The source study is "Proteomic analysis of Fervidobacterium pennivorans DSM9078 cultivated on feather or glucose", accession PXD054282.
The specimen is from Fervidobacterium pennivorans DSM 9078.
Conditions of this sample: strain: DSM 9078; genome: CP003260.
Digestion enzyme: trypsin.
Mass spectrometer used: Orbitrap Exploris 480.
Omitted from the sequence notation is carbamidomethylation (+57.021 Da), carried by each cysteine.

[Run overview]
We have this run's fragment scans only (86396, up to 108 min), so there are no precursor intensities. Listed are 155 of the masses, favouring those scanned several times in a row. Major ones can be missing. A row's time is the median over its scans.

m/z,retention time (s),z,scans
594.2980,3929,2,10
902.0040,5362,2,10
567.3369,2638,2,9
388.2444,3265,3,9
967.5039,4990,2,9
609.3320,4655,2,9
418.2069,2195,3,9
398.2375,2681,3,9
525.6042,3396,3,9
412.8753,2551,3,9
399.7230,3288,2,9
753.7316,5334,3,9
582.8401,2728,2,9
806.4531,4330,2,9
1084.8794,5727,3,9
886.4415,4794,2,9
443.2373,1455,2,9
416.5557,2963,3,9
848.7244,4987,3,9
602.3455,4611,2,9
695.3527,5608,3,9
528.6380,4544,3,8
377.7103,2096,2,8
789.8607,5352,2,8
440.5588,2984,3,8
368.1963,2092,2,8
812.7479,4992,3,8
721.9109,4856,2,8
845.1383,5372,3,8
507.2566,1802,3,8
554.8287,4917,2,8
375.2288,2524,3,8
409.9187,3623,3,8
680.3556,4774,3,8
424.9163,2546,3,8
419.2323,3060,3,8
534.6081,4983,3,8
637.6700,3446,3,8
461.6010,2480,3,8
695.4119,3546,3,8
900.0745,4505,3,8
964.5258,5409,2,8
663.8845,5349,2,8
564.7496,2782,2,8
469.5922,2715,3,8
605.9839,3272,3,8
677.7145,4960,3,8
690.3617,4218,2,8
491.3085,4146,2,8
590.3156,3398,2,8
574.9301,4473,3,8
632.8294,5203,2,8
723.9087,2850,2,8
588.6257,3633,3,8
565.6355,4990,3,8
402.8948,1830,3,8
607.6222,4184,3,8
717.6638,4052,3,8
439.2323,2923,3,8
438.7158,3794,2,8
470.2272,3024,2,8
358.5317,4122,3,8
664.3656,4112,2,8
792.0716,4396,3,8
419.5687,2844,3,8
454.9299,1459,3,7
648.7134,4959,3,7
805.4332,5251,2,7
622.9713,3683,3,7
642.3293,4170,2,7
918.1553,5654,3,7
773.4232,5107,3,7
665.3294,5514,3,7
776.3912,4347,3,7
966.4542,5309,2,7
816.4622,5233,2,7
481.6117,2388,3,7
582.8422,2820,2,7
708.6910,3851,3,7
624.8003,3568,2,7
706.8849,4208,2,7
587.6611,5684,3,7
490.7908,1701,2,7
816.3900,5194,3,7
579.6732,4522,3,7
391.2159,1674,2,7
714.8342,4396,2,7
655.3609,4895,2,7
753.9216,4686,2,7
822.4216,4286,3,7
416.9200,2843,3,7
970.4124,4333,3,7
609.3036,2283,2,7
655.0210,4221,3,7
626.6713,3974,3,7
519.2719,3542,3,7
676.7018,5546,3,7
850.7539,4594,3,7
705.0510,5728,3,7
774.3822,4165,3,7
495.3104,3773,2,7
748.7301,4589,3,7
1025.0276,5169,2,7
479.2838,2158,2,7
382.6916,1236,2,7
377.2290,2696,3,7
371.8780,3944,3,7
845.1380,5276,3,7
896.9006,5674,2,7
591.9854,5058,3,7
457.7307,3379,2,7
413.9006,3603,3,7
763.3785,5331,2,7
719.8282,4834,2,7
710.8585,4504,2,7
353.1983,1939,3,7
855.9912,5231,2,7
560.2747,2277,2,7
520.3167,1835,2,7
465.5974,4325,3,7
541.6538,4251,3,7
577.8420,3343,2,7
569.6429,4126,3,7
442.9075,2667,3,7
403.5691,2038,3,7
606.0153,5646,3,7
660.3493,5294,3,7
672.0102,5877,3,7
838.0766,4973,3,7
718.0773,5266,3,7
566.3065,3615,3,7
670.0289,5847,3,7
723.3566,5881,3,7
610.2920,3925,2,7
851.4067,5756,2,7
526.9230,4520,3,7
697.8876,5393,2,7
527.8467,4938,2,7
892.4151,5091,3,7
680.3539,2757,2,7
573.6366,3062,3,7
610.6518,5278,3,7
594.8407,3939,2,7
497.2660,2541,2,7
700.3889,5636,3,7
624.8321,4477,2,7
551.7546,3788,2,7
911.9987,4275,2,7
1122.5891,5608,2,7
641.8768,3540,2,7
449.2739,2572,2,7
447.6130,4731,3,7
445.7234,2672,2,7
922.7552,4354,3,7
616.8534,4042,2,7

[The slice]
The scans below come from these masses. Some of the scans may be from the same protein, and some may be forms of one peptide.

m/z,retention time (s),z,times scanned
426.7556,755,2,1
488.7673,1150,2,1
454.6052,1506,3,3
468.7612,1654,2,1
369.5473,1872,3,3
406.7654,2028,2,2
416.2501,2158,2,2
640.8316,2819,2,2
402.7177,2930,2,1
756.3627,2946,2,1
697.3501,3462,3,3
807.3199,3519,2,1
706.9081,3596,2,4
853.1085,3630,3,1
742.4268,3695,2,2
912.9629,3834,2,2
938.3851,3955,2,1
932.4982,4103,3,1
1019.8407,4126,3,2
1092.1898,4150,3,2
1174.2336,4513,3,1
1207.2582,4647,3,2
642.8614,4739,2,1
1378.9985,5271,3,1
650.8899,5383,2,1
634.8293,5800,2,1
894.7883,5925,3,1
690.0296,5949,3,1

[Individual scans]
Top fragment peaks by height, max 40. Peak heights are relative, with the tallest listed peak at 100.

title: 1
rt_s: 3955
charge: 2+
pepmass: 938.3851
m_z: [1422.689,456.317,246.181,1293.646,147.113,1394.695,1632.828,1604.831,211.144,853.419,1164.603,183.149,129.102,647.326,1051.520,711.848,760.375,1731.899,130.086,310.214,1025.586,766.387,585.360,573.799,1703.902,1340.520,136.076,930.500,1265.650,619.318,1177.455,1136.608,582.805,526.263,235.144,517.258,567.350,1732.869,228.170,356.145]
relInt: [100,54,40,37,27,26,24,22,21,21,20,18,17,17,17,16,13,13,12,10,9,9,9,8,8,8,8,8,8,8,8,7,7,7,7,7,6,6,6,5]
Suggested sequence: VYSWYDNEYGYTCR
Probability: 0.60
Could also be: none close
Source protein: Glyceraldehyde-3-phosphate dehydrogenase (Ferpe_0274, H9UA72), if the peptide is right
Ion assignments:
1177.455	y9
1340.520	y10
235.144	a2
136.076	Imm-Y

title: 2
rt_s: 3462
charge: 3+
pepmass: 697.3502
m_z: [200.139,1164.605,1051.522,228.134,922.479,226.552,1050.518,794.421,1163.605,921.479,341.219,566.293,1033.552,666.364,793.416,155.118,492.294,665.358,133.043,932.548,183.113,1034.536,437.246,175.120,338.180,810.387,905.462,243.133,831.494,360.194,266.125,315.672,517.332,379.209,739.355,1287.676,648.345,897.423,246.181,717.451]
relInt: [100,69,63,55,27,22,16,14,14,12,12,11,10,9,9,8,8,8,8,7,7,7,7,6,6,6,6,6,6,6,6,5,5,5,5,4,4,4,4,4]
Suggested sequence: HQIISCASCTTNSIASIVK
Probability: 0.90
Could also be: none close
Source protein: Glyceraldehyde-3-phosphate dehydrogenase (Ferpe_0274, H9UA72)
Ion assignments:
246.181	y2
517.332	y5
717.451	y7
831.494	y8
932.548	y9
266.125	b2
379.209	b3
492.294	b4
739.355	b6
810.387	b7
897.423	b8
133.043	Imm-C(cam)

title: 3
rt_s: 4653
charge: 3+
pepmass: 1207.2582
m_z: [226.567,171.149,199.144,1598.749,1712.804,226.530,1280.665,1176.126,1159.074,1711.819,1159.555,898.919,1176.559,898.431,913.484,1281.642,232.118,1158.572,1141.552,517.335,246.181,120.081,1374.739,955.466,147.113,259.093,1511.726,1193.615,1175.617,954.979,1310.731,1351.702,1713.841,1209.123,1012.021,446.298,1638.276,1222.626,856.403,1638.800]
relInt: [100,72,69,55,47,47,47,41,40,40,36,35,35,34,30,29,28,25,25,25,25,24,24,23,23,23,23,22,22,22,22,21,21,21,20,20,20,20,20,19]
Suggested sequence: VVFGCNEEQLKPEHQIISCASCTTNSIASIVK
Probability: 0.90
Could also be: none close
Source protein: Glyceraldehyde-3-phosphate dehydrogenase (Ferpe_0274, H9UA72)
Ion assignments:
147.113	y1
246.181	y2
446.298	y4
517.335	y5
1193.615	y11
1280.665	y12
1351.702	y13
1511.726	y14
1598.749	y15
1711.819	y16
1158.572	y21++
1222.626	y22++
199.144	b2
898.431	b15++
954.979	b16++
1175.617	y11-H2O
171.149	a2
259.093	EE internal
120.081	Imm-F
1159.074	y21++ isotope

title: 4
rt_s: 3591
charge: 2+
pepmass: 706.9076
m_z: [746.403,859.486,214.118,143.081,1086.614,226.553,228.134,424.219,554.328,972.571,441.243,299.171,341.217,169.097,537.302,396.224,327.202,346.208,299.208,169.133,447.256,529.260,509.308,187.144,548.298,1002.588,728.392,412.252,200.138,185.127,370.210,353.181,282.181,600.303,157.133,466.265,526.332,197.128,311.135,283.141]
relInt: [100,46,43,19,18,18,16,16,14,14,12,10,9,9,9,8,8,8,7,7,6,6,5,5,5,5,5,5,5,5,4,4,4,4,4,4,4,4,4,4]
Suggested sequence: AAALNIIPTTTGAAK
Probability: 0.99
Could also be: none close
Source protein: Glyceraldehyde-3-phosphate dehydrogenase (Ferpe_0274, H9UA72)
Ion assignments:
346.208	y4
447.256	y5
548.298	y6
746.403	y8
859.486	y9
972.571	y10
1086.614	y11
143.081	b2
214.118	b3
327.202	b4
441.243	b5
554.328	b6
200.138	y2-H2O
728.392	y8-H2O
424.219	b5-NH3
537.302	b6-NH3
299.208	a4
526.332	a6
157.133	AL-CO internal
185.127	AL internal
228.134	LN internal
299.171	ALN internal
341.217	LNI internal
370.210	AALN internal
412.252	ALNI internal
529.260	PTTTGA internal

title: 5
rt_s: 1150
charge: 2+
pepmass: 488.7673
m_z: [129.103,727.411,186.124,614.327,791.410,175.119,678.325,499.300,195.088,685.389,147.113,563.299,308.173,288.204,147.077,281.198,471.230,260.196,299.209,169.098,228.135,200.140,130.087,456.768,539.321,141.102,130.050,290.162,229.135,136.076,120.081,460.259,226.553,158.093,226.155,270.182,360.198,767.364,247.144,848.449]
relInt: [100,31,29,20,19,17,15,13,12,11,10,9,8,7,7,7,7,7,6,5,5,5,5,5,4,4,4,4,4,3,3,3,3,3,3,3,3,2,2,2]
Suggested sequence: GKLDGM[+15.9949]ALR
Probability: 0.99
Could also be: none close
Source protein: Glyceraldehyde-3-phosphate dehydrogenase (Ferpe_0274, H9UA72)
Ion assignments:
175.119	y1
288.204	y2
563.299	y5
678.325	y6
791.410	y7
460.259	y8++
186.124	b2
299.209	b3
158.093	y1-NH3
499.300	y5-CH4SO
614.327	y6-CH4SO
727.411	y7-CH4SO
169.098	b2-NH3
281.198	b3-H2O
456.768	parent-CH4SO++

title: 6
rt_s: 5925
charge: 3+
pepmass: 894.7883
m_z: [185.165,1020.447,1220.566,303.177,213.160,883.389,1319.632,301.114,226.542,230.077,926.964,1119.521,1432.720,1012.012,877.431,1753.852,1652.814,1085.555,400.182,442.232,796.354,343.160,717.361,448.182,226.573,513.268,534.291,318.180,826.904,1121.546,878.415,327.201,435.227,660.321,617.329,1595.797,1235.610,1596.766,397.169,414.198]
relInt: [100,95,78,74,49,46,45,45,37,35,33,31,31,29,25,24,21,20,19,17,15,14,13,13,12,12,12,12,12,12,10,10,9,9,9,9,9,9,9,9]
Suggested sequence: VINDAFGIVTGYLVTVHSYTNDQR
Probability: 0.99
Could also be: none close
Source protein: Glyceraldehyde-3-phosphate dehydrogenase (Ferpe_0274, H9UA72)
Ion assignments:
303.177	y2
796.354	y6
883.389	y7
1020.447	y8
1119.521	y9
1220.566	y10
1319.632	y11
660.321	y11++
1432.720	y12
1595.797	y13
1652.814	y14
826.904	y14++
1753.852	y15
877.431	y15++
926.964	y16++
1012.012	y18++
1085.555	y19++
1235.610	y22++
213.160	b2
327.201	b3
442.232	b4
513.268	b5
717.361	b7
185.165	a2
230.077	ND internal
301.114	NDA internal
318.180	FGI internal
343.160	IND internal
414.198	INDA internal
435.227	TGYL internal
448.182	NDAF internal

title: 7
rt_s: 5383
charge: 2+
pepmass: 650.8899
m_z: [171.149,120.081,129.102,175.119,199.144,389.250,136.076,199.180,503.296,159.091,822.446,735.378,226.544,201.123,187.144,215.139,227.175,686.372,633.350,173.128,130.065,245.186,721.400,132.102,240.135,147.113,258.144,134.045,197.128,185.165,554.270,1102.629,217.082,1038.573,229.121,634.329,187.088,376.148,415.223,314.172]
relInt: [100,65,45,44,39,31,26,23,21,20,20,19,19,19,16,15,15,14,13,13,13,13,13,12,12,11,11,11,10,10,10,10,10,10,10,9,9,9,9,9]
Suggested sequence: VVDTIEKVATLL
Probability: 0.90
Could also be: none close
Source protein: Glyceraldehyde-3-phosphate dehydrogenase (Ferpe_0274, H9UA72)
Ion assignments:
132.102	y1
245.186	y2
1102.629	y10
199.144	b2
314.172	b3
415.223	b4
227.175	y2-H2O
1038.573	b10-H2O
171.149	a2

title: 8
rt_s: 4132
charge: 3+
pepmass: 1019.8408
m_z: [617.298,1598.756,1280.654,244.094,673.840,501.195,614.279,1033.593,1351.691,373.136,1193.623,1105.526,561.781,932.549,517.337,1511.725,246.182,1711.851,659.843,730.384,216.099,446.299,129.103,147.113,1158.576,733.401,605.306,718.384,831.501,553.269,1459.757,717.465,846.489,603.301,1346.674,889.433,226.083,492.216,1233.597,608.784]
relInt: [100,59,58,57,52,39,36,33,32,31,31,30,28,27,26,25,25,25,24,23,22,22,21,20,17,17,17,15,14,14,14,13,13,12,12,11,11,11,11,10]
Compared with scan 3, the neutral mass is about 562.25 Da lighter. Shared peaks include that scan's y5, y11, y12, y13, y14, y15, y16 and y21++. Moved by the same mass, divided by the ion's charge: scan 3's b15++ to 617.298 (b10++ here), b16++ to 673.840 (b11++ here).
Suggested sequence: NEEQLKPEHQIISCASCTTNSIASIVK
Probability: 0.99
Could also be: none close
Source protein: Glyceraldehyde-3-phosphate dehydrogenase (Ferpe_0274, H9UA72)
Ion assignments:
147.113	y1
246.182	y2
446.299	y4
517.337	y5
831.501	y8
932.549	y9
1033.593	y10
1193.623	y11
1280.654	y12
1351.691	y13
1511.725	y14
1598.756	y15
1711.851	y16
1158.576	y21++
244.094	b2
373.136	b3
501.195	b4
614.279	b5
1105.526	b9
553.269	b9++
1233.597	b10
617.298	b10++
1346.674	b11
673.840	b11++
1459.757	b12
730.384	b12++
889.433	b15++
129.103	y1-H2O
226.083	b2-H2O
608.784	b10-NH3++
216.099	a2
605.306	PEHQI internal

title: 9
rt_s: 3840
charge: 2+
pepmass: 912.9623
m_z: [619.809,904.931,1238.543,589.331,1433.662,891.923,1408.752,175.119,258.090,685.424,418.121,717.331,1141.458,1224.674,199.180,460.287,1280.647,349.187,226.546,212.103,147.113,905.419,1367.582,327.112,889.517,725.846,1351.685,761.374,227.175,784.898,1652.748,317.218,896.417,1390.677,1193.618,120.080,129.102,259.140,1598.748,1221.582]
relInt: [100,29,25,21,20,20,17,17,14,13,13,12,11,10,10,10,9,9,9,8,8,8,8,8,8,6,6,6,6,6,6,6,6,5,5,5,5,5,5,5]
Against scan 8, this peptide measures about 1232.59 Da lighter. The peaks in common include scan 8's y1, y11, y12, y13 and y15.
Suggested sequence: IISCASCTTNSIASIVK
Probability: 0.90
Could also be: none close
Source protein: Glyceraldehyde-3-phosphate dehydrogenase (Ferpe_0274, H9UA72)
Ion assignments:
147.113	y1
1193.618	y11
1280.647	y12
1351.685	y13
1598.748	y15
227.175	b2
129.102	y1-H2O
199.180	a2

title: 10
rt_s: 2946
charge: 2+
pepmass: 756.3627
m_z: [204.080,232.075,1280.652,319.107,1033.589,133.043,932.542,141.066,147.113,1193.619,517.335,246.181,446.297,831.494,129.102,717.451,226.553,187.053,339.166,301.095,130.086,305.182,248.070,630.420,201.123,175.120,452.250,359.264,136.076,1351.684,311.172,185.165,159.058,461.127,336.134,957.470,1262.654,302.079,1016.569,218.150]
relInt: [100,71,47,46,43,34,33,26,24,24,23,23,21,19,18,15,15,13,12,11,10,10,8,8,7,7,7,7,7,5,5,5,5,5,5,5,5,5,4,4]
Relative to scan 9, the neutral mass is about 313.20 Da lighter. Recurring here: that scan's y1, y11, y12 and y13.
Suggested sequence: CASCTTNSIASIVK
Probability: 0.99
Could also be: none close
Source protein: Glyceraldehyde-3-phosphate dehydrogenase (Ferpe_0274, H9UA72)
Ion assignments:
147.113	y1
246.181	y2
359.264	y3
446.297	y4
517.335	y5
630.420	y6
717.451	y7
831.494	y8
932.542	y9
1033.589	y10
1193.619	y11
1280.652	y12
1351.684	y13
232.075	b2
319.107	b3
129.102	y1-H2O
130.086	y1-NH3
1016.569	y10-NH3
301.095	b3-H2O
461.127	b4-H2O
133.043	a1
204.080	a2
201.123	SI internal
248.070	SC internal

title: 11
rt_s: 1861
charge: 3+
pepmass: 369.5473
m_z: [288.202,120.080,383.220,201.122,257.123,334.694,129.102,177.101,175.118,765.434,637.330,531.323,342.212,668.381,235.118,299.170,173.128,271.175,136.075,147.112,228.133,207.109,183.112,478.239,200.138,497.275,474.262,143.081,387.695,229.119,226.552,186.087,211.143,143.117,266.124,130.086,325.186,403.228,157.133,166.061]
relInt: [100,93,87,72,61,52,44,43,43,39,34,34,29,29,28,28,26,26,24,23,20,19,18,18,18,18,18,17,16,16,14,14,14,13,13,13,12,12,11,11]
Suggested sequence: LDLPHKDLR
Probability: 0.99
Could also be: none close
Source protein: Glyceraldehyde-3-phosphate dehydrogenase (Ferpe_0274, H9UA72)
Ion assignments:
175.118	y1
288.202	y2
403.228	y3
531.323	y4
668.381	y5
334.694	y5++
765.434	y6
383.220	y6++
497.275	y8++
229.119	b2
271.175	y2-NH3
201.122	a2
211.143	LP internal
235.118	PH internal
478.239	PHKD internal

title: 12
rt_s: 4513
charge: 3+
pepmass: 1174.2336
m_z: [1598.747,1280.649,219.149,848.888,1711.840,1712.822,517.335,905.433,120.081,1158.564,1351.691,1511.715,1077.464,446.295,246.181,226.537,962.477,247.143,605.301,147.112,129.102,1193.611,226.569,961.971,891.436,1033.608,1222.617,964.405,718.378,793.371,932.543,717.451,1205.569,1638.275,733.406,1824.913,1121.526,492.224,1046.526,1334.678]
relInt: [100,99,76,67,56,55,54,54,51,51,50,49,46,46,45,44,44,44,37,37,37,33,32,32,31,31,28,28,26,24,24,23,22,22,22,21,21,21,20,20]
Relative to scan 3, this peptide measures about 99.07 Da lighter. The peaks in common include scan 3's y11, y12, y13, y14, y15, y16, y21++ and y22++. Moved by the same mass, divided by the ion's charge: scan 3's b15++ to 848.888 (b14++ here), b16++ to 905.433 (b15++ here).
Suggested sequence: VFGCNEEQLKPEHQIISCASCTTNSIASIVK
Probability: 0.99
Could also be: none close
Source protein: Glyceraldehyde-3-phosphate dehydrogenase (Ferpe_0274, H9UA72)
Ion assignments:
147.112	y1
246.181	y2
446.295	y4
517.335	y5
717.451	y7
932.543	y9
1193.611	y11
1280.649	y12
1351.691	y13
1511.715	y14
1598.747	y15
1711.840	y16
1824.913	y17
1158.564	y21++
1222.617	y22++
247.143	b2
1077.464	b9
1205.569	b10
848.888	b14++
905.433	b15++
961.971	b16++
1638.275	b29++
129.102	y1-H2O
219.149	a2
605.301	PEHQI internal
120.081	Imm-F
962.477	b16++ isotope

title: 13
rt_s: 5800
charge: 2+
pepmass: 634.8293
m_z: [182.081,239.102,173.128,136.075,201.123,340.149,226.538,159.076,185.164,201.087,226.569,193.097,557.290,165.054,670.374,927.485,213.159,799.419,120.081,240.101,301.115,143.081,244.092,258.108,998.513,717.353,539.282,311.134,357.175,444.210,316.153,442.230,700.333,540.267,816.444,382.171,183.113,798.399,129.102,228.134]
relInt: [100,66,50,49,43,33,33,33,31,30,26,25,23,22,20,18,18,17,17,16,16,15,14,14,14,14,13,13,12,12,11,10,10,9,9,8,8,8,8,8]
Compared with scan 6, this peptide measures about 1413.70 Da lighter. The peaks in common include scan 6's b2, b4 and b7. Moved by the same mass: that scan's y15 to 340.149 (y3 here).
Suggested sequence: VINDAFGIVTGY
Probability: 0.99
Could also be: none close
Source protein: Glyceraldehyde-3-phosphate dehydrogenase (Ferpe_0274, H9UA72)
Ion assignments:
182.081	y1
239.102	y2
340.149	y3
213.159	b2
442.230	b4
717.353	b7
700.333	b7-NH3
185.164	a2
301.115	NDA internal
120.081	Imm-F
136.075	Imm-Y

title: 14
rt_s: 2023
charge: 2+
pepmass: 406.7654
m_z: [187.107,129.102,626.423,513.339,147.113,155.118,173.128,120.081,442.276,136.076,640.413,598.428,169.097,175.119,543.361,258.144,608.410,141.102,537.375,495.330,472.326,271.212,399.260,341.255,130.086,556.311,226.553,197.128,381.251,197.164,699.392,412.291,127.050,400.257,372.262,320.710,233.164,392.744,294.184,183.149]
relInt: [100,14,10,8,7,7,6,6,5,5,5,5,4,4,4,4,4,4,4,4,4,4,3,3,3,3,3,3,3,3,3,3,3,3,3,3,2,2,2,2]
Suggested sequence: KVIITAPA
Probability: 0.45
Could also be: none close
Source protein: Glyceraldehyde-3-phosphate dehydrogenase (Ferpe_0274, H9UA72), if the peptide is right
Ion assignments:
187.107	y2
258.144	y3
341.255	b3
626.423	b6
169.097	y2-H2O
537.375	b5-H2O
608.410	b6-H2O
598.428	a6
399.260	IITA internal

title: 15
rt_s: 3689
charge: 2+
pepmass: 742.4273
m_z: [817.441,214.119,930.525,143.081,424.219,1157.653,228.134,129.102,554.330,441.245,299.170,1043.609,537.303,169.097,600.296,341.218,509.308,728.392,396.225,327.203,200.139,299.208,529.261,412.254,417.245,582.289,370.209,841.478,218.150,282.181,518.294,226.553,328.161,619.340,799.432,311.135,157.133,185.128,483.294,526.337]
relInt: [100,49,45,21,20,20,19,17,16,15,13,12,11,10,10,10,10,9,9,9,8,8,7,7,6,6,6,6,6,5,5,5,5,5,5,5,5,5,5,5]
Compared with scan 4, the neutral mass is about 71.04 Da heavier. The peaks in common include scan 4's b2, b3, b4, b5 and b6. Moved by the same mass: scan 4's y4 to 417.245 (y5 here), y5 to 518.294 (y6 here), y6 to 619.340 (y7 here), y8 to 817.441 (y9 here), y9 to 930.525 (y10 here).
Suggested sequence: AAALNIIPTTTGAAKA
Probability: 0.99
Could also be: none close
Source protein: Glyceraldehyde-3-phosphate dehydrogenase (Ferpe_0274, H9UA72)
Ion assignments:
218.150	y2
417.245	y5
518.294	y6
619.340	y7
817.441	y9
930.525	y10
1043.609	y11
1157.653	y12
143.081	b2
214.119	b3
327.203	b4
441.245	b5
554.330	b6
200.139	y2-H2O
799.432	y9-H2O
424.219	b5-NH3
537.303	b6-NH3
299.208	a4
526.337	a6
157.133	AL-CO internal
185.128	AL internal
228.134	LN internal
299.170	ALN internal
341.218	LNI internal
370.209	AALN internal
412.254	ALNI internal
529.261	PTTTGA internal

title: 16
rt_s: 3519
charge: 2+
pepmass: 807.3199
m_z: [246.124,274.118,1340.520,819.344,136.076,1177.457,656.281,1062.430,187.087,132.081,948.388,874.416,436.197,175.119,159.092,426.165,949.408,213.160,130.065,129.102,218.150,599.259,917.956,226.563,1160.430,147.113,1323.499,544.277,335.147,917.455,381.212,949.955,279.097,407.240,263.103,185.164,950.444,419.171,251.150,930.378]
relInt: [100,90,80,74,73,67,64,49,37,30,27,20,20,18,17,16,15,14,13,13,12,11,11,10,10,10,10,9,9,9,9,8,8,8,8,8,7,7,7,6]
Suggested sequence: SWYDNEYGYTCR
Probability: 0.99
Could also be: none close
Source protein: Glyceraldehyde-3-phosphate dehydrogenase (Ferpe_0274, H9UA72)
Ion assignments:
175.119	y1
335.147	y2
436.197	y3
599.259	y4
656.281	y5
819.344	y6
948.388	y7
1062.430	y8
1177.457	y9
1340.520	y10
274.118	b2
930.378	y7-H2O
1323.499	y10-NH3
419.171	b3-H2O
1160.430	b9-H2O
246.124	a2
279.097	YD internal
136.076	Imm-Y
159.092	Imm-W

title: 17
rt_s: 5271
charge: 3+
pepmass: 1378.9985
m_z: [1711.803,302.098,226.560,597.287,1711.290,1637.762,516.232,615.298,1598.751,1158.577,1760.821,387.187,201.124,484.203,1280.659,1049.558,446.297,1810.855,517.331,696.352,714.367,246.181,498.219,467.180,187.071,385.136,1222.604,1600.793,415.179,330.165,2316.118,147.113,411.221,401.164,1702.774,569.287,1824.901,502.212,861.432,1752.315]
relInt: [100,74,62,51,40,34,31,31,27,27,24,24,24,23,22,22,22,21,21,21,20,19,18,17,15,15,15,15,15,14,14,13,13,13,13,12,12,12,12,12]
Against scan 3, the neutral mass is about 515.22 Da heavier. Recurring here: scan 3's y2, y4, y5, y12, y15, y16, y21++ and y22++. Moved by the same mass: scan 3's b2 to 714.367 (b7 here).
Suggested sequence: GEDITVVFGCNEEQLKPEHQIISCASCTTNSIASIVK
Probability: 0.90
Could also be: none close
Source protein: Glyceraldehyde-3-phosphate dehydrogenase (Ferpe_0274, H9UA72)
Ion assignments:
147.113	y1
246.181	y2
446.297	y4
517.331	y5
1280.659	y12
1598.751	y15
1711.803	y16
1824.901	y17
2316.118	y21
1158.577	y21++
1222.604	y22++
1637.762	y29++
1711.290	y30++
1760.821	y31++
187.071	b2
302.098	b3
415.179	b4
516.232	b5
615.298	b6
714.367	b7
861.432	b8
1702.774	y30-NH3++
1752.315	y31-NH3++
498.219	b5-H2O
597.287	b6-H2O
696.352	b7-H2O
387.187	a4
201.124	TV internal
330.165	DIT internal

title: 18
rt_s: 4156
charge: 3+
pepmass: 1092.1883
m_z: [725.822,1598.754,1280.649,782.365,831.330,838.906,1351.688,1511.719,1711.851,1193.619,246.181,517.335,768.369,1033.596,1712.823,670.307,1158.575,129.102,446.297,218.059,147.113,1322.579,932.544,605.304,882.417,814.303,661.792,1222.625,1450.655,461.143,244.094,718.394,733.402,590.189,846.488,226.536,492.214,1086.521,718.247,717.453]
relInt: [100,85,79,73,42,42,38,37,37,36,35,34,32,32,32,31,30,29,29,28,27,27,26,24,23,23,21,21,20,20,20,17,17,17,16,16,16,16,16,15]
Compared with scan 8, the neutral mass is about 217.04 Da heavier. Recurring here: scan 8's y10, y11, y12, y13, y14, y15, y16 and y21++. Moved by the same mass: scan 8's b2 to 461.143 (b4 here), b3 to 590.189 (b5 here), b4 to 718.247 (b6 here), b5 to 831.330 (b7 here), b9 to 1322.579 (b11 here).
Suggested sequence: GCNEEQLKPEHQIISCASCTTNSIASIVK
Probability: 0.99
Could also be: none close
Source protein: Glyceraldehyde-3-phosphate dehydrogenase (Ferpe_0274, H9UA72)
Ion assignments:
147.113	y1
246.181	y2
446.297	y4
517.335	y5
717.453	y7
932.544	y9
1033.596	y10
1193.619	y11
1280.649	y12
1351.688	y13
1511.719	y14
1598.754	y15
1711.851	y16
1158.575	y21++
1222.625	y22++
218.059	b2
461.143	b4
590.189	b5
718.247	b6
831.330	b7
1322.579	b11
661.792	b11++
725.822	b12++
782.365	b13++
838.906	b14++
882.417	b15++
129.102	y1-H2O
814.303	b7-NH3
1086.521	parent-NH3+++
244.094	NE internal
605.304	PEHQI internal
718.394	PEHQII internal

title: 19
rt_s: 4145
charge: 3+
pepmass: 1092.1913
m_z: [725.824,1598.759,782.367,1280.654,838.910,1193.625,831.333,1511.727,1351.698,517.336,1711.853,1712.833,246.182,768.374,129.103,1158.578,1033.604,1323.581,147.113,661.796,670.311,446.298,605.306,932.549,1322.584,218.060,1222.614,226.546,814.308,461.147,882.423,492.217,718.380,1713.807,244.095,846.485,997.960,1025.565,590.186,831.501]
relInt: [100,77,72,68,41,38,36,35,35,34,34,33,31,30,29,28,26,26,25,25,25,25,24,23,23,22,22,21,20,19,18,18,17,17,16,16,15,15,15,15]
The same precursor as scan 18 and at about the same time. Recurring here: scan 18's y11, y12, y13, y14, y15, y16, y21++ and y22++.
Suggested sequence: GCNEEQLKPEHQIISCASCTTNSIASIVK
Probability: 0.99
Could also be: none close
Source protein: Glyceraldehyde-3-phosphate dehydrogenase (Ferpe_0274, H9UA72)
Ion assignments:
147.113	y1
246.182	y2
446.298	y4
517.336	y5
831.501	y8
932.549	y9
1033.604	y10
1193.625	y11
1280.654	y12
1351.698	y13
1511.727	y14
1598.759	y15
1711.853	y16
1158.578	y21++
1222.614	y22++
218.060	b2
461.147	b4
590.186	b5
831.333	b7
1322.584	b11
661.796	b11++
725.824	b12++
782.367	b13++
838.910	b14++
882.423	b15++
997.960	b17++
129.103	y1-H2O
814.308	b7-NH3
244.095	NE internal
605.306	PEHQI internal
1323.581	b11 isotope

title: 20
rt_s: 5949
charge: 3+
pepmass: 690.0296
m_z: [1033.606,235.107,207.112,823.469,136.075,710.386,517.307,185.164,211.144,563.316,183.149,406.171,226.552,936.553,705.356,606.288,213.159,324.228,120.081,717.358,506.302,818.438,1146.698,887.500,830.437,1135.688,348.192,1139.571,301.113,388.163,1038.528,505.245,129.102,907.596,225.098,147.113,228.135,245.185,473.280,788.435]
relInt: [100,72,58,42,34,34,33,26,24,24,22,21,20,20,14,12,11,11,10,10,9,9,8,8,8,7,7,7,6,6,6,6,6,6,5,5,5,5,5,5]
Compared with scan 6, the neutral mass is about 614.28 Da lighter. Recurring here: that scan's b2 and b7. Shifted by that mass: that scan's y8 to 406.171 (y3 here), y9 to 505.245 (y4 here), y10 to 606.288 (y5 here), y11 to 705.356 (y6 here), y12 to 818.438 (y7 here).
Suggested sequence: VINDAFGIVTGYLVTVHSY
Probability: 0.99
Could also be: none close
Source protein: Glyceraldehyde-3-phosphate dehydrogenase (Ferpe_0274, H9UA72)
Ion assignments:
406.171	y3
505.245	y4
606.288	y5
705.356	y6
818.438	y7
1038.528	y9
1139.571	y10
213.159	b2
717.358	b7
830.437	b8
388.163	y3-H2O
185.164	a2
301.113	NDA internal
120.081	Imm-F
136.075	Imm-Y

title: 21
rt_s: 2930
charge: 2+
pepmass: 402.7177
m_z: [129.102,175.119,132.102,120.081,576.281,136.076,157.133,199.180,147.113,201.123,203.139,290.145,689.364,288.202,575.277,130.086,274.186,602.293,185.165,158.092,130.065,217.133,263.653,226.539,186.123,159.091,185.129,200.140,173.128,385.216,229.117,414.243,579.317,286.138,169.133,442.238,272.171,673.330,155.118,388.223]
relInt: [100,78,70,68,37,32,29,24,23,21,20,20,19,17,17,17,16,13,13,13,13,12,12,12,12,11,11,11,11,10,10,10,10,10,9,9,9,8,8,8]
Suggested sequence: GKLDGMAL
Probability: 0.95
Could also be: none close
Source protein: Glyceraldehyde-3-phosphate dehydrogenase (Ferpe_0274, H9UA72)
Ion assignments:
132.102	y1
203.139	y2
186.123	b2
602.293	b6
673.330	b7
185.129	y2-H2O

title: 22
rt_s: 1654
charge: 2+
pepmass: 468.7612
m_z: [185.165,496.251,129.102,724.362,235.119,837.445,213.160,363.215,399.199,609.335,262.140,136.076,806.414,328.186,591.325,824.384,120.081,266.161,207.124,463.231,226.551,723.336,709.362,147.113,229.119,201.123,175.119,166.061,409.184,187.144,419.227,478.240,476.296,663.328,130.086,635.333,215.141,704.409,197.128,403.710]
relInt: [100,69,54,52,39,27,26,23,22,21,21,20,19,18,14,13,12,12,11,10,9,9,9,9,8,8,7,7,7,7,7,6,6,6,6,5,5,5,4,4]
Suggested sequence: VLDLPHKD
Probability: 0.99
Could also be: none close
Source protein: Glyceraldehyde-3-phosphate dehydrogenase (Ferpe_0274, H9UA72)
Ion assignments:
262.140	y2
399.199	y3
496.251	y4
609.335	y5
724.362	y6
837.445	y7
419.227	y7++
213.160	b2
328.186	b3
478.240	y4-H2O
591.325	y5-H2O
185.165	a2
201.123	LD-CO internal
207.124	PH-CO internal
229.119	LD internal
235.119	PH internal
266.161	HK internal
363.215	PHK internal
463.231	DLPH internal
476.296	LPHK internal

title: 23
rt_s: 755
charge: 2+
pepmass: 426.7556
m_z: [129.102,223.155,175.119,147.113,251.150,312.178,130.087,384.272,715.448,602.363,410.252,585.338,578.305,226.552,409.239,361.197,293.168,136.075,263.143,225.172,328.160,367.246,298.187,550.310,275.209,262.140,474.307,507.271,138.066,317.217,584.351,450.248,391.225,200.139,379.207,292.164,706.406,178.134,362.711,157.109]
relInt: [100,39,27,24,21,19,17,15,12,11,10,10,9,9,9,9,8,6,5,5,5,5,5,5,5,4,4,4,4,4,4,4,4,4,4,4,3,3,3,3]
Suggested sequence: HIQAGAKK
Probability: 0.99
Could also be: none close
Source protein: Glyceraldehyde-3-phosphate dehydrogenase (Ferpe_0274, H9UA72)
Ion assignments:
147.113	y1
275.209	y2
474.307	y5
602.363	y6
715.448	y7
251.150	b2
379.207	b3
450.248	b4
507.271	b5
578.305	b6
706.406	b7
129.102	y1-H2O
130.087	y1-NH3
585.338	y6-NH3
293.168	y6-NH3++
361.197	b3-H2O
223.155	a2
550.310	a6
200.139	AK internal

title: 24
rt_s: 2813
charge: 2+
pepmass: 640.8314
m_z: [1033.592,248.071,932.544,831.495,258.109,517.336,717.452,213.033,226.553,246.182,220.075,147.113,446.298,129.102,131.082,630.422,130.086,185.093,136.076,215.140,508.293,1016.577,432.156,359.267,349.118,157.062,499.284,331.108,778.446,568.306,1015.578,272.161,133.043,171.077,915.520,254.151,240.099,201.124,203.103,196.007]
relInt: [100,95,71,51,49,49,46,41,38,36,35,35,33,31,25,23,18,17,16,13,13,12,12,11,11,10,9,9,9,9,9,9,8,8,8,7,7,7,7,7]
Against scan 10, the neutral mass is about 231.06 Da lighter. Shared peaks include scan 10's y3, y4, y5, y6, y7, y8, y9 and y10.
Suggested sequence: SCTTNSIASIVK
Probability: 0.99
Could also be: none close
Source protein: Glyceraldehyde-3-phosphate dehydrogenase (Ferpe_0274, H9UA72)
Ion assignments:
147.113	y1
246.182	y2
359.267	y3
446.298	y4
517.336	y5
630.422	y6
717.452	y7
831.495	y8
932.544	y9
1033.592	y10
248.071	b2
349.118	b3
129.102	y1-H2O
130.086	y1-NH3
915.520	y9-NH3
1015.578	y10-H2O
508.293	y10-H2O++
331.108	b3-H2O
432.156	b4-H2O
220.075	a2
185.093	TT-H2O internal
201.124	SI internal
203.103	TT internal
254.151	SIA-H2O internal
272.161	SIA internal
133.043	Imm-C(cam)

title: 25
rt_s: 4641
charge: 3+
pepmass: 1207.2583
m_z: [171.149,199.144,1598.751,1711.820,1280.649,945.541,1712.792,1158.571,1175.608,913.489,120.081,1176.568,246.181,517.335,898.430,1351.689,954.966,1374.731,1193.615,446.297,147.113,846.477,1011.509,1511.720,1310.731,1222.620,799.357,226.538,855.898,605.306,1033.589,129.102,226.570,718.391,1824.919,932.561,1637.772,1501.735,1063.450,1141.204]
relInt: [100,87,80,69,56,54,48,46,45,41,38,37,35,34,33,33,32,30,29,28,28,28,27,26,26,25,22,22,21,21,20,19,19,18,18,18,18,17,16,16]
Same precursor as scan 3 and at about the same time. Recurring here: that scan's y11, y12, y13, y14, y15, y16, y21++ and y22++.
Suggested sequence: VVFGCNEEQLKPEHQIISCASCTTNSIASIVK
Probability: 0.99
Could also be: none close
Source protein: Glyceraldehyde-3-phosphate dehydrogenase (Ferpe_0274, H9UA72)
Ion assignments:
147.113	y1
246.181	y2
446.297	y4
517.335	y5
1033.589	y10
1193.615	y11
1280.649	y12
1351.689	y13
1511.720	y14
1598.751	y15
1711.820	y16
1824.919	y17
1158.571	y21++
1222.620	y22++
1637.772	y29++
1141.204	y30+++
199.144	b2
1063.450	b9
898.430	b15++
954.966	b16++
1011.509	b17++
129.102	y1-H2O
1175.608	y11-H2O
171.149	a2
605.306	PEHQI internal
718.391	PEHQII internal
120.081	Imm-F

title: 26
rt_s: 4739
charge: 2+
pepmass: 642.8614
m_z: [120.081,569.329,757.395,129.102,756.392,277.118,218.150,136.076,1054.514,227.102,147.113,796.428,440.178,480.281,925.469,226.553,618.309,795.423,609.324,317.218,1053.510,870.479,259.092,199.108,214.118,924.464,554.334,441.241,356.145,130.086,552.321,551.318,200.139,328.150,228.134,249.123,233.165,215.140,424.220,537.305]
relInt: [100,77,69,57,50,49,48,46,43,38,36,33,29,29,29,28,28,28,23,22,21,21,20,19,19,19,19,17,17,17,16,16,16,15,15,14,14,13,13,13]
Against scan 4, the neutral mass is about 128.09 Da lighter. Shared peaks include scan 4's b3, b5 and b6. Shifted by that mass: scan 4's y8 to 618.309 (y7 here).
Suggested sequence: AAALNIIPTTTGAA
Probability: 0.85
Could also be: none close
Source protein: Glyceraldehyde-3-phosphate dehydrogenase (Ferpe_0274, H9UA72)
Ion assignments:
618.309	y7
214.118	b3
441.241	b5
554.334	b6
424.220	b5-NH3
537.305	b6-NH3

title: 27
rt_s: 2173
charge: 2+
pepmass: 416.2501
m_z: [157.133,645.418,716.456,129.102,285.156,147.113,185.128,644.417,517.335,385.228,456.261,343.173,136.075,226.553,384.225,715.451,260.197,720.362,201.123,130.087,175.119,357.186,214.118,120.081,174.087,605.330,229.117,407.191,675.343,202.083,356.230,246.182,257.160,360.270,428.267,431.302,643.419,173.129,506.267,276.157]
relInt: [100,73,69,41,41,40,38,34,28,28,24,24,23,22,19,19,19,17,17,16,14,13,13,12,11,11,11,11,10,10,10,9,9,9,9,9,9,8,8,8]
Compared with scan 24, the neutral mass is about 449.16 Da lighter. Shared peaks include scan 24's y1, y2 and y5.
Suggested sequence: NSIASIVK
Probability: 0.70
Could also be: none close
Source protein: Glyceraldehyde-3-phosphate dehydrogenase (Ferpe_0274, H9UA72), if the peptide is right
Ion assignments:
147.113	y1
246.182	y2
517.335	y5
202.083	b2
129.102	y1-H2O
130.087	y1-NH3
174.087	a2

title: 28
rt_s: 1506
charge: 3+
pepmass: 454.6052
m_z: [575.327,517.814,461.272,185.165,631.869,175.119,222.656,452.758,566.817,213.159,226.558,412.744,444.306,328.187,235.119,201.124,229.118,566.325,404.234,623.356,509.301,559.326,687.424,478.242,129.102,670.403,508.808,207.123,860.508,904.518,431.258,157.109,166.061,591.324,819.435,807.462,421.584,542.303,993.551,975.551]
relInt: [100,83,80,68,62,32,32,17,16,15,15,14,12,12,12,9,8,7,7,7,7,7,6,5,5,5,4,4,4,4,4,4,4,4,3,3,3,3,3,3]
Compared with scan 22, this peptide measures about 425.29 Da heavier. Recurring here: scan 22's b2 and b3. Shifted by that mass, divided by the ion's charge: scan 22's y2 to 687.424 (y5 here), y7++ to 631.869 (y10++ here).
Suggested sequence: VLDLPHKDLRR
Probability: 0.99
Could also be: none close
Source protein: Glyceraldehyde-3-phosphate dehydrogenase (Ferpe_0274, H9UA72)
Ion assignments:
175.119	y1
444.306	y3
222.656	y3++
559.326	y4
687.424	y5
412.744	y6++
461.272	y7++
517.814	y8++
575.327	y9++
631.869	y10++
421.584	y10+++
213.159	b2
328.187	b3
157.109	y1-H2O
542.303	y4-NH3
670.403	y5-NH3
807.462	y6-NH3
404.234	y6-NH3++
904.518	y7-NH3
452.758	y7-NH3++
508.808	y8-H2O++
509.301	y8-NH3++
566.325	y9-H2O++
566.817	y9-NH3++
623.356	y10-NH3++
185.165	a2
201.124	LD-CO internal
207.123	PH-CO internal
229.118	LD internal
235.119	PH internal
478.242	PHKD internal
591.324	PHKDL internal

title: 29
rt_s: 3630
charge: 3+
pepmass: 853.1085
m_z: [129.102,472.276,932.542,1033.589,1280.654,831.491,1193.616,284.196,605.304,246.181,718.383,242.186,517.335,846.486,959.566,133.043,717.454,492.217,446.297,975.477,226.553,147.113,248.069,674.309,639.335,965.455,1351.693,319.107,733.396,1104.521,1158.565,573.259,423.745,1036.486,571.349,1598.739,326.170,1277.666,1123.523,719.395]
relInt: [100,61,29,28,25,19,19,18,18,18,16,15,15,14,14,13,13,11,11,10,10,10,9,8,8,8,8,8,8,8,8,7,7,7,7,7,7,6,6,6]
Against scan 2, the neutral mass is about 467.27 Da heavier. Recurring here: scan 2's y2, y5, y7, y8 and y9. Shifted by that mass: scan 2's b2 to 733.396 (b6 here), b3 to 846.486 (b7 here), b4 to 959.566 (b8 here), b7 to 1277.666 (b11 here).
Suggested sequence: LKPEHQIISCASCTTNSIASIVK
Probability: 0.99
Could also be: none close
Source protein: Glyceraldehyde-3-phosphate dehydrogenase (Ferpe_0274, H9UA72)
Ion assignments:
147.113	y1
246.181	y2
446.297	y4
517.335	y5
717.454	y7
831.491	y8
932.542	y9
1033.589	y10
1193.616	y11
1280.654	y12
1351.693	y13
1598.739	y15
1158.565	y21++
242.186	b2
733.396	b6
846.486	b7
423.745	b7++
959.566	b8
1277.666	b11
639.335	b11++
129.102	y1-H2O
248.069	SC internal
319.107	SCA internal
492.217	PEHQ internal
605.304	PEHQI internal
718.383	PEHQII internal
133.043	Imm-C(cam)

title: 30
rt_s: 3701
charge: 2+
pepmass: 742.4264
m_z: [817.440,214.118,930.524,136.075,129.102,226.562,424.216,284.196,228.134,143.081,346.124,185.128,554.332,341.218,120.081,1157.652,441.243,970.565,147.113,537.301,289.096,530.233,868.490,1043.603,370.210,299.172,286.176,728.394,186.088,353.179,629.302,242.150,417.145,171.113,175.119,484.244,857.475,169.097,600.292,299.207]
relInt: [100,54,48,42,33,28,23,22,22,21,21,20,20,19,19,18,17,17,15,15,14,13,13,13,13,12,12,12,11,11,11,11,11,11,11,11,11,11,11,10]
The same precursor as scan 15 and at about the same time. Recurring here: that scan's b2, b3, b5, b6, y9, y10, y11 and y12.
Suggested sequence: AAALNIIPTTTGAAKA
Probability: 0.90
Could also be: none close
Source protein: Glyceraldehyde-3-phosphate dehydrogenase (Ferpe_0274, H9UA72)
Ion assignments:
817.440	y9
930.524	y10
1043.603	y11
1157.652	y12
143.081	b2
214.118	b3
441.243	b5
554.332	b6
424.216	b5-NH3
537.301	b6-NH3
185.128	AL internal
228.134	LN internal
299.172	ALN internal
341.218	LNI internal
370.210	AALN internal

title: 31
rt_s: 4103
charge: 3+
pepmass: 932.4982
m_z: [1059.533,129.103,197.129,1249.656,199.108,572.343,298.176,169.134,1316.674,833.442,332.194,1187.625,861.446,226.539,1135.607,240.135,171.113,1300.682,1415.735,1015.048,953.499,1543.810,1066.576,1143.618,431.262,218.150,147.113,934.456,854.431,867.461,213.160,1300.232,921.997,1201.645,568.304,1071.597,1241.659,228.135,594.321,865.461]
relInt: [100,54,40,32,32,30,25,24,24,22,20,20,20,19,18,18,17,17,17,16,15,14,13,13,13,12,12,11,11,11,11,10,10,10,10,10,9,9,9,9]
Suggested sequence: VPTPDGSISVLSVQVEKPTTAEEVNAK
Probability: 0.99
Could also be: none close
Source protein: Glyceraldehyde-3-phosphate dehydrogenase (Ferpe_0274, H9UA72)
Ion assignments:
147.113	y1
218.150	y2
332.194	y3
431.262	y4
861.446	y8
1059.533	y10
1187.625	y11
594.321	y11++
1316.674	y12
1415.735	y13
1543.810	y14
865.461	y16++
921.997	y17++
1015.048	y19++
1071.597	y20++
1143.618	y22++
1249.656	y24++
833.442	y24+++
197.129	b2
298.176	b3
854.431	b9
953.499	b10
1066.576	b11
129.103	y1-H2O
1135.607	b12-H2O
169.134	a2
171.113	PT-CO internal
199.108	PT internal
213.160	VL internal
228.135	VQ internal

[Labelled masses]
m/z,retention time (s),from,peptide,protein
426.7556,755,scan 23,HIQAGAKK,Glyceraldehyde-3-phosphate dehydrogenase (H9UA72)
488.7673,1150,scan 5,GKLDGM[+15.9949]ALR,Glyceraldehyde-3-phosphate dehydrogenase (H9UA72)
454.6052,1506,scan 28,VLDLPHKDLRR,Glyceraldehyde-3-phosphate dehydrogenase (H9UA72)
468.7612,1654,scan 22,VLDLPHKD,Glyceraldehyde-3-phosphate dehydrogenase (H9UA72)
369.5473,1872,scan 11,LDLPHKDLR,Glyceraldehyde-3-phosphate dehydrogenase (H9UA72)
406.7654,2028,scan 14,KVIITAPA (only a guess),"Glyceraldehyde-3-phosphate dehydrogenase (H9UA72), if the peptide is right"
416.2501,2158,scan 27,NSIASIVK (uncertain),"Glyceraldehyde-3-phosphate dehydrogenase (H9UA72), if the peptide is right"
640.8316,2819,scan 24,SCTTNSIASIVK,Glyceraldehyde-3-phosphate dehydrogenase (H9UA72)
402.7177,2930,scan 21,GKLDGMAL,Glyceraldehyde-3-phosphate dehydrogenase (H9UA72)
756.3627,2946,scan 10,CASCTTNSIASIVK,Glyceraldehyde-3-phosphate dehydrogenase (H9UA72)
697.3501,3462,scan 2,HQIISCASCTTNSIASIVK,Glyceraldehyde-3-phosphate dehydrogenase (H9UA72)
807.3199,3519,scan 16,SWYDNEYGYTCR,Glyceraldehyde-3-phosphate dehydrogenase (H9UA72)
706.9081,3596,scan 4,AAALNIIPTTTGAAK,Glyceraldehyde-3-phosphate dehydrogenase (H9UA72)
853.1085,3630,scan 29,LKPEHQIISCASCTTNSIASIVK,Glyceraldehyde-3-phosphate dehydrogenase (H9UA72)
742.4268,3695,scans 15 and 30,AAALNIIPTTTGAAKA,Glyceraldehyde-3-phosphate dehydrogenase (H9UA72)
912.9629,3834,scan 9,IISCASCTTNSIASIVK,Glyceraldehyde-3-phosphate dehydrogenase (H9UA72)
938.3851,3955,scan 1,VYSWYDNEYGYTCR (uncertain),"Glyceraldehyde-3-phosphate dehydrogenase (H9UA72), if the peptide is right"
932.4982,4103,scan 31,VPTPDGSISVLSVQVEKPTTAEEVNAK,Glyceraldehyde-3-phosphate dehydrogenase (H9UA72)
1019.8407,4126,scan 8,NEEQLKPEHQIISCASCTTNSIASIVK,Glyceraldehyde-3-phosphate dehydrogenase (H9UA72)
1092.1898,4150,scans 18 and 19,GCNEEQLKPEHQIISCASCTTNSIASIVK,Glyceraldehyde-3-phosphate dehydrogenase (H9UA72)
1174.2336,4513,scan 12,VFGCNEEQLKPEHQIISCASCTTNSIASIVK,Glyceraldehyde-3-phosphate dehydrogenase (H9UA72)
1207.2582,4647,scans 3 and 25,VVFGCNEEQLKPEHQIISCASCTTNSIASIVK,Glyceraldehyde-3-phosphate dehydrogenase (H9UA72)
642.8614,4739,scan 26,AAALNIIPTTTGAA,Glyceraldehyde-3-phosphate dehydrogenase (H9UA72)
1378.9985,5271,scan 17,GEDITVVFGCNEEQLKPEHQIISCASCTTNSIASIVK,Glyceraldehyde-3-phosphate dehydrogenase (H9UA72)
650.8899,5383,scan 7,VVDTIEKVATLL,Glyceraldehyde-3-phosphate dehydrogenase (H9UA72)
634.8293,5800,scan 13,VINDAFGIVTGY,Glyceraldehyde-3-phosphate dehydrogenase (H9UA72)
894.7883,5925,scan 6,VINDAFGIVTGYLVTVHSYTNDQR,Glyceraldehyde-3-phosphate dehydrogenase (H9UA72)
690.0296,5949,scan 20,VINDAFGIVTGYLVTVHSY,Glyceraldehyde-3-phosphate dehydrogenase (H9UA72)

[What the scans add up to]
- Scans 2, 3, 4, 5, 6, 7, 8, 9, 10, 11, 12, 13, 15, 16, 17, 18, 19, 20, 21, 22, 23, 24, 25, 26, 28, 29, 30 and 31: 25 peptides of Glyceraldehyde-3-phosphate dehydrogenase (Ferpe_0274, H9UA72). These scans cover residues 108-115, 124-195, 198-213, 223-258 and 309-332 of its 332 residues. Scans 1, 14 and 27 may belong here too.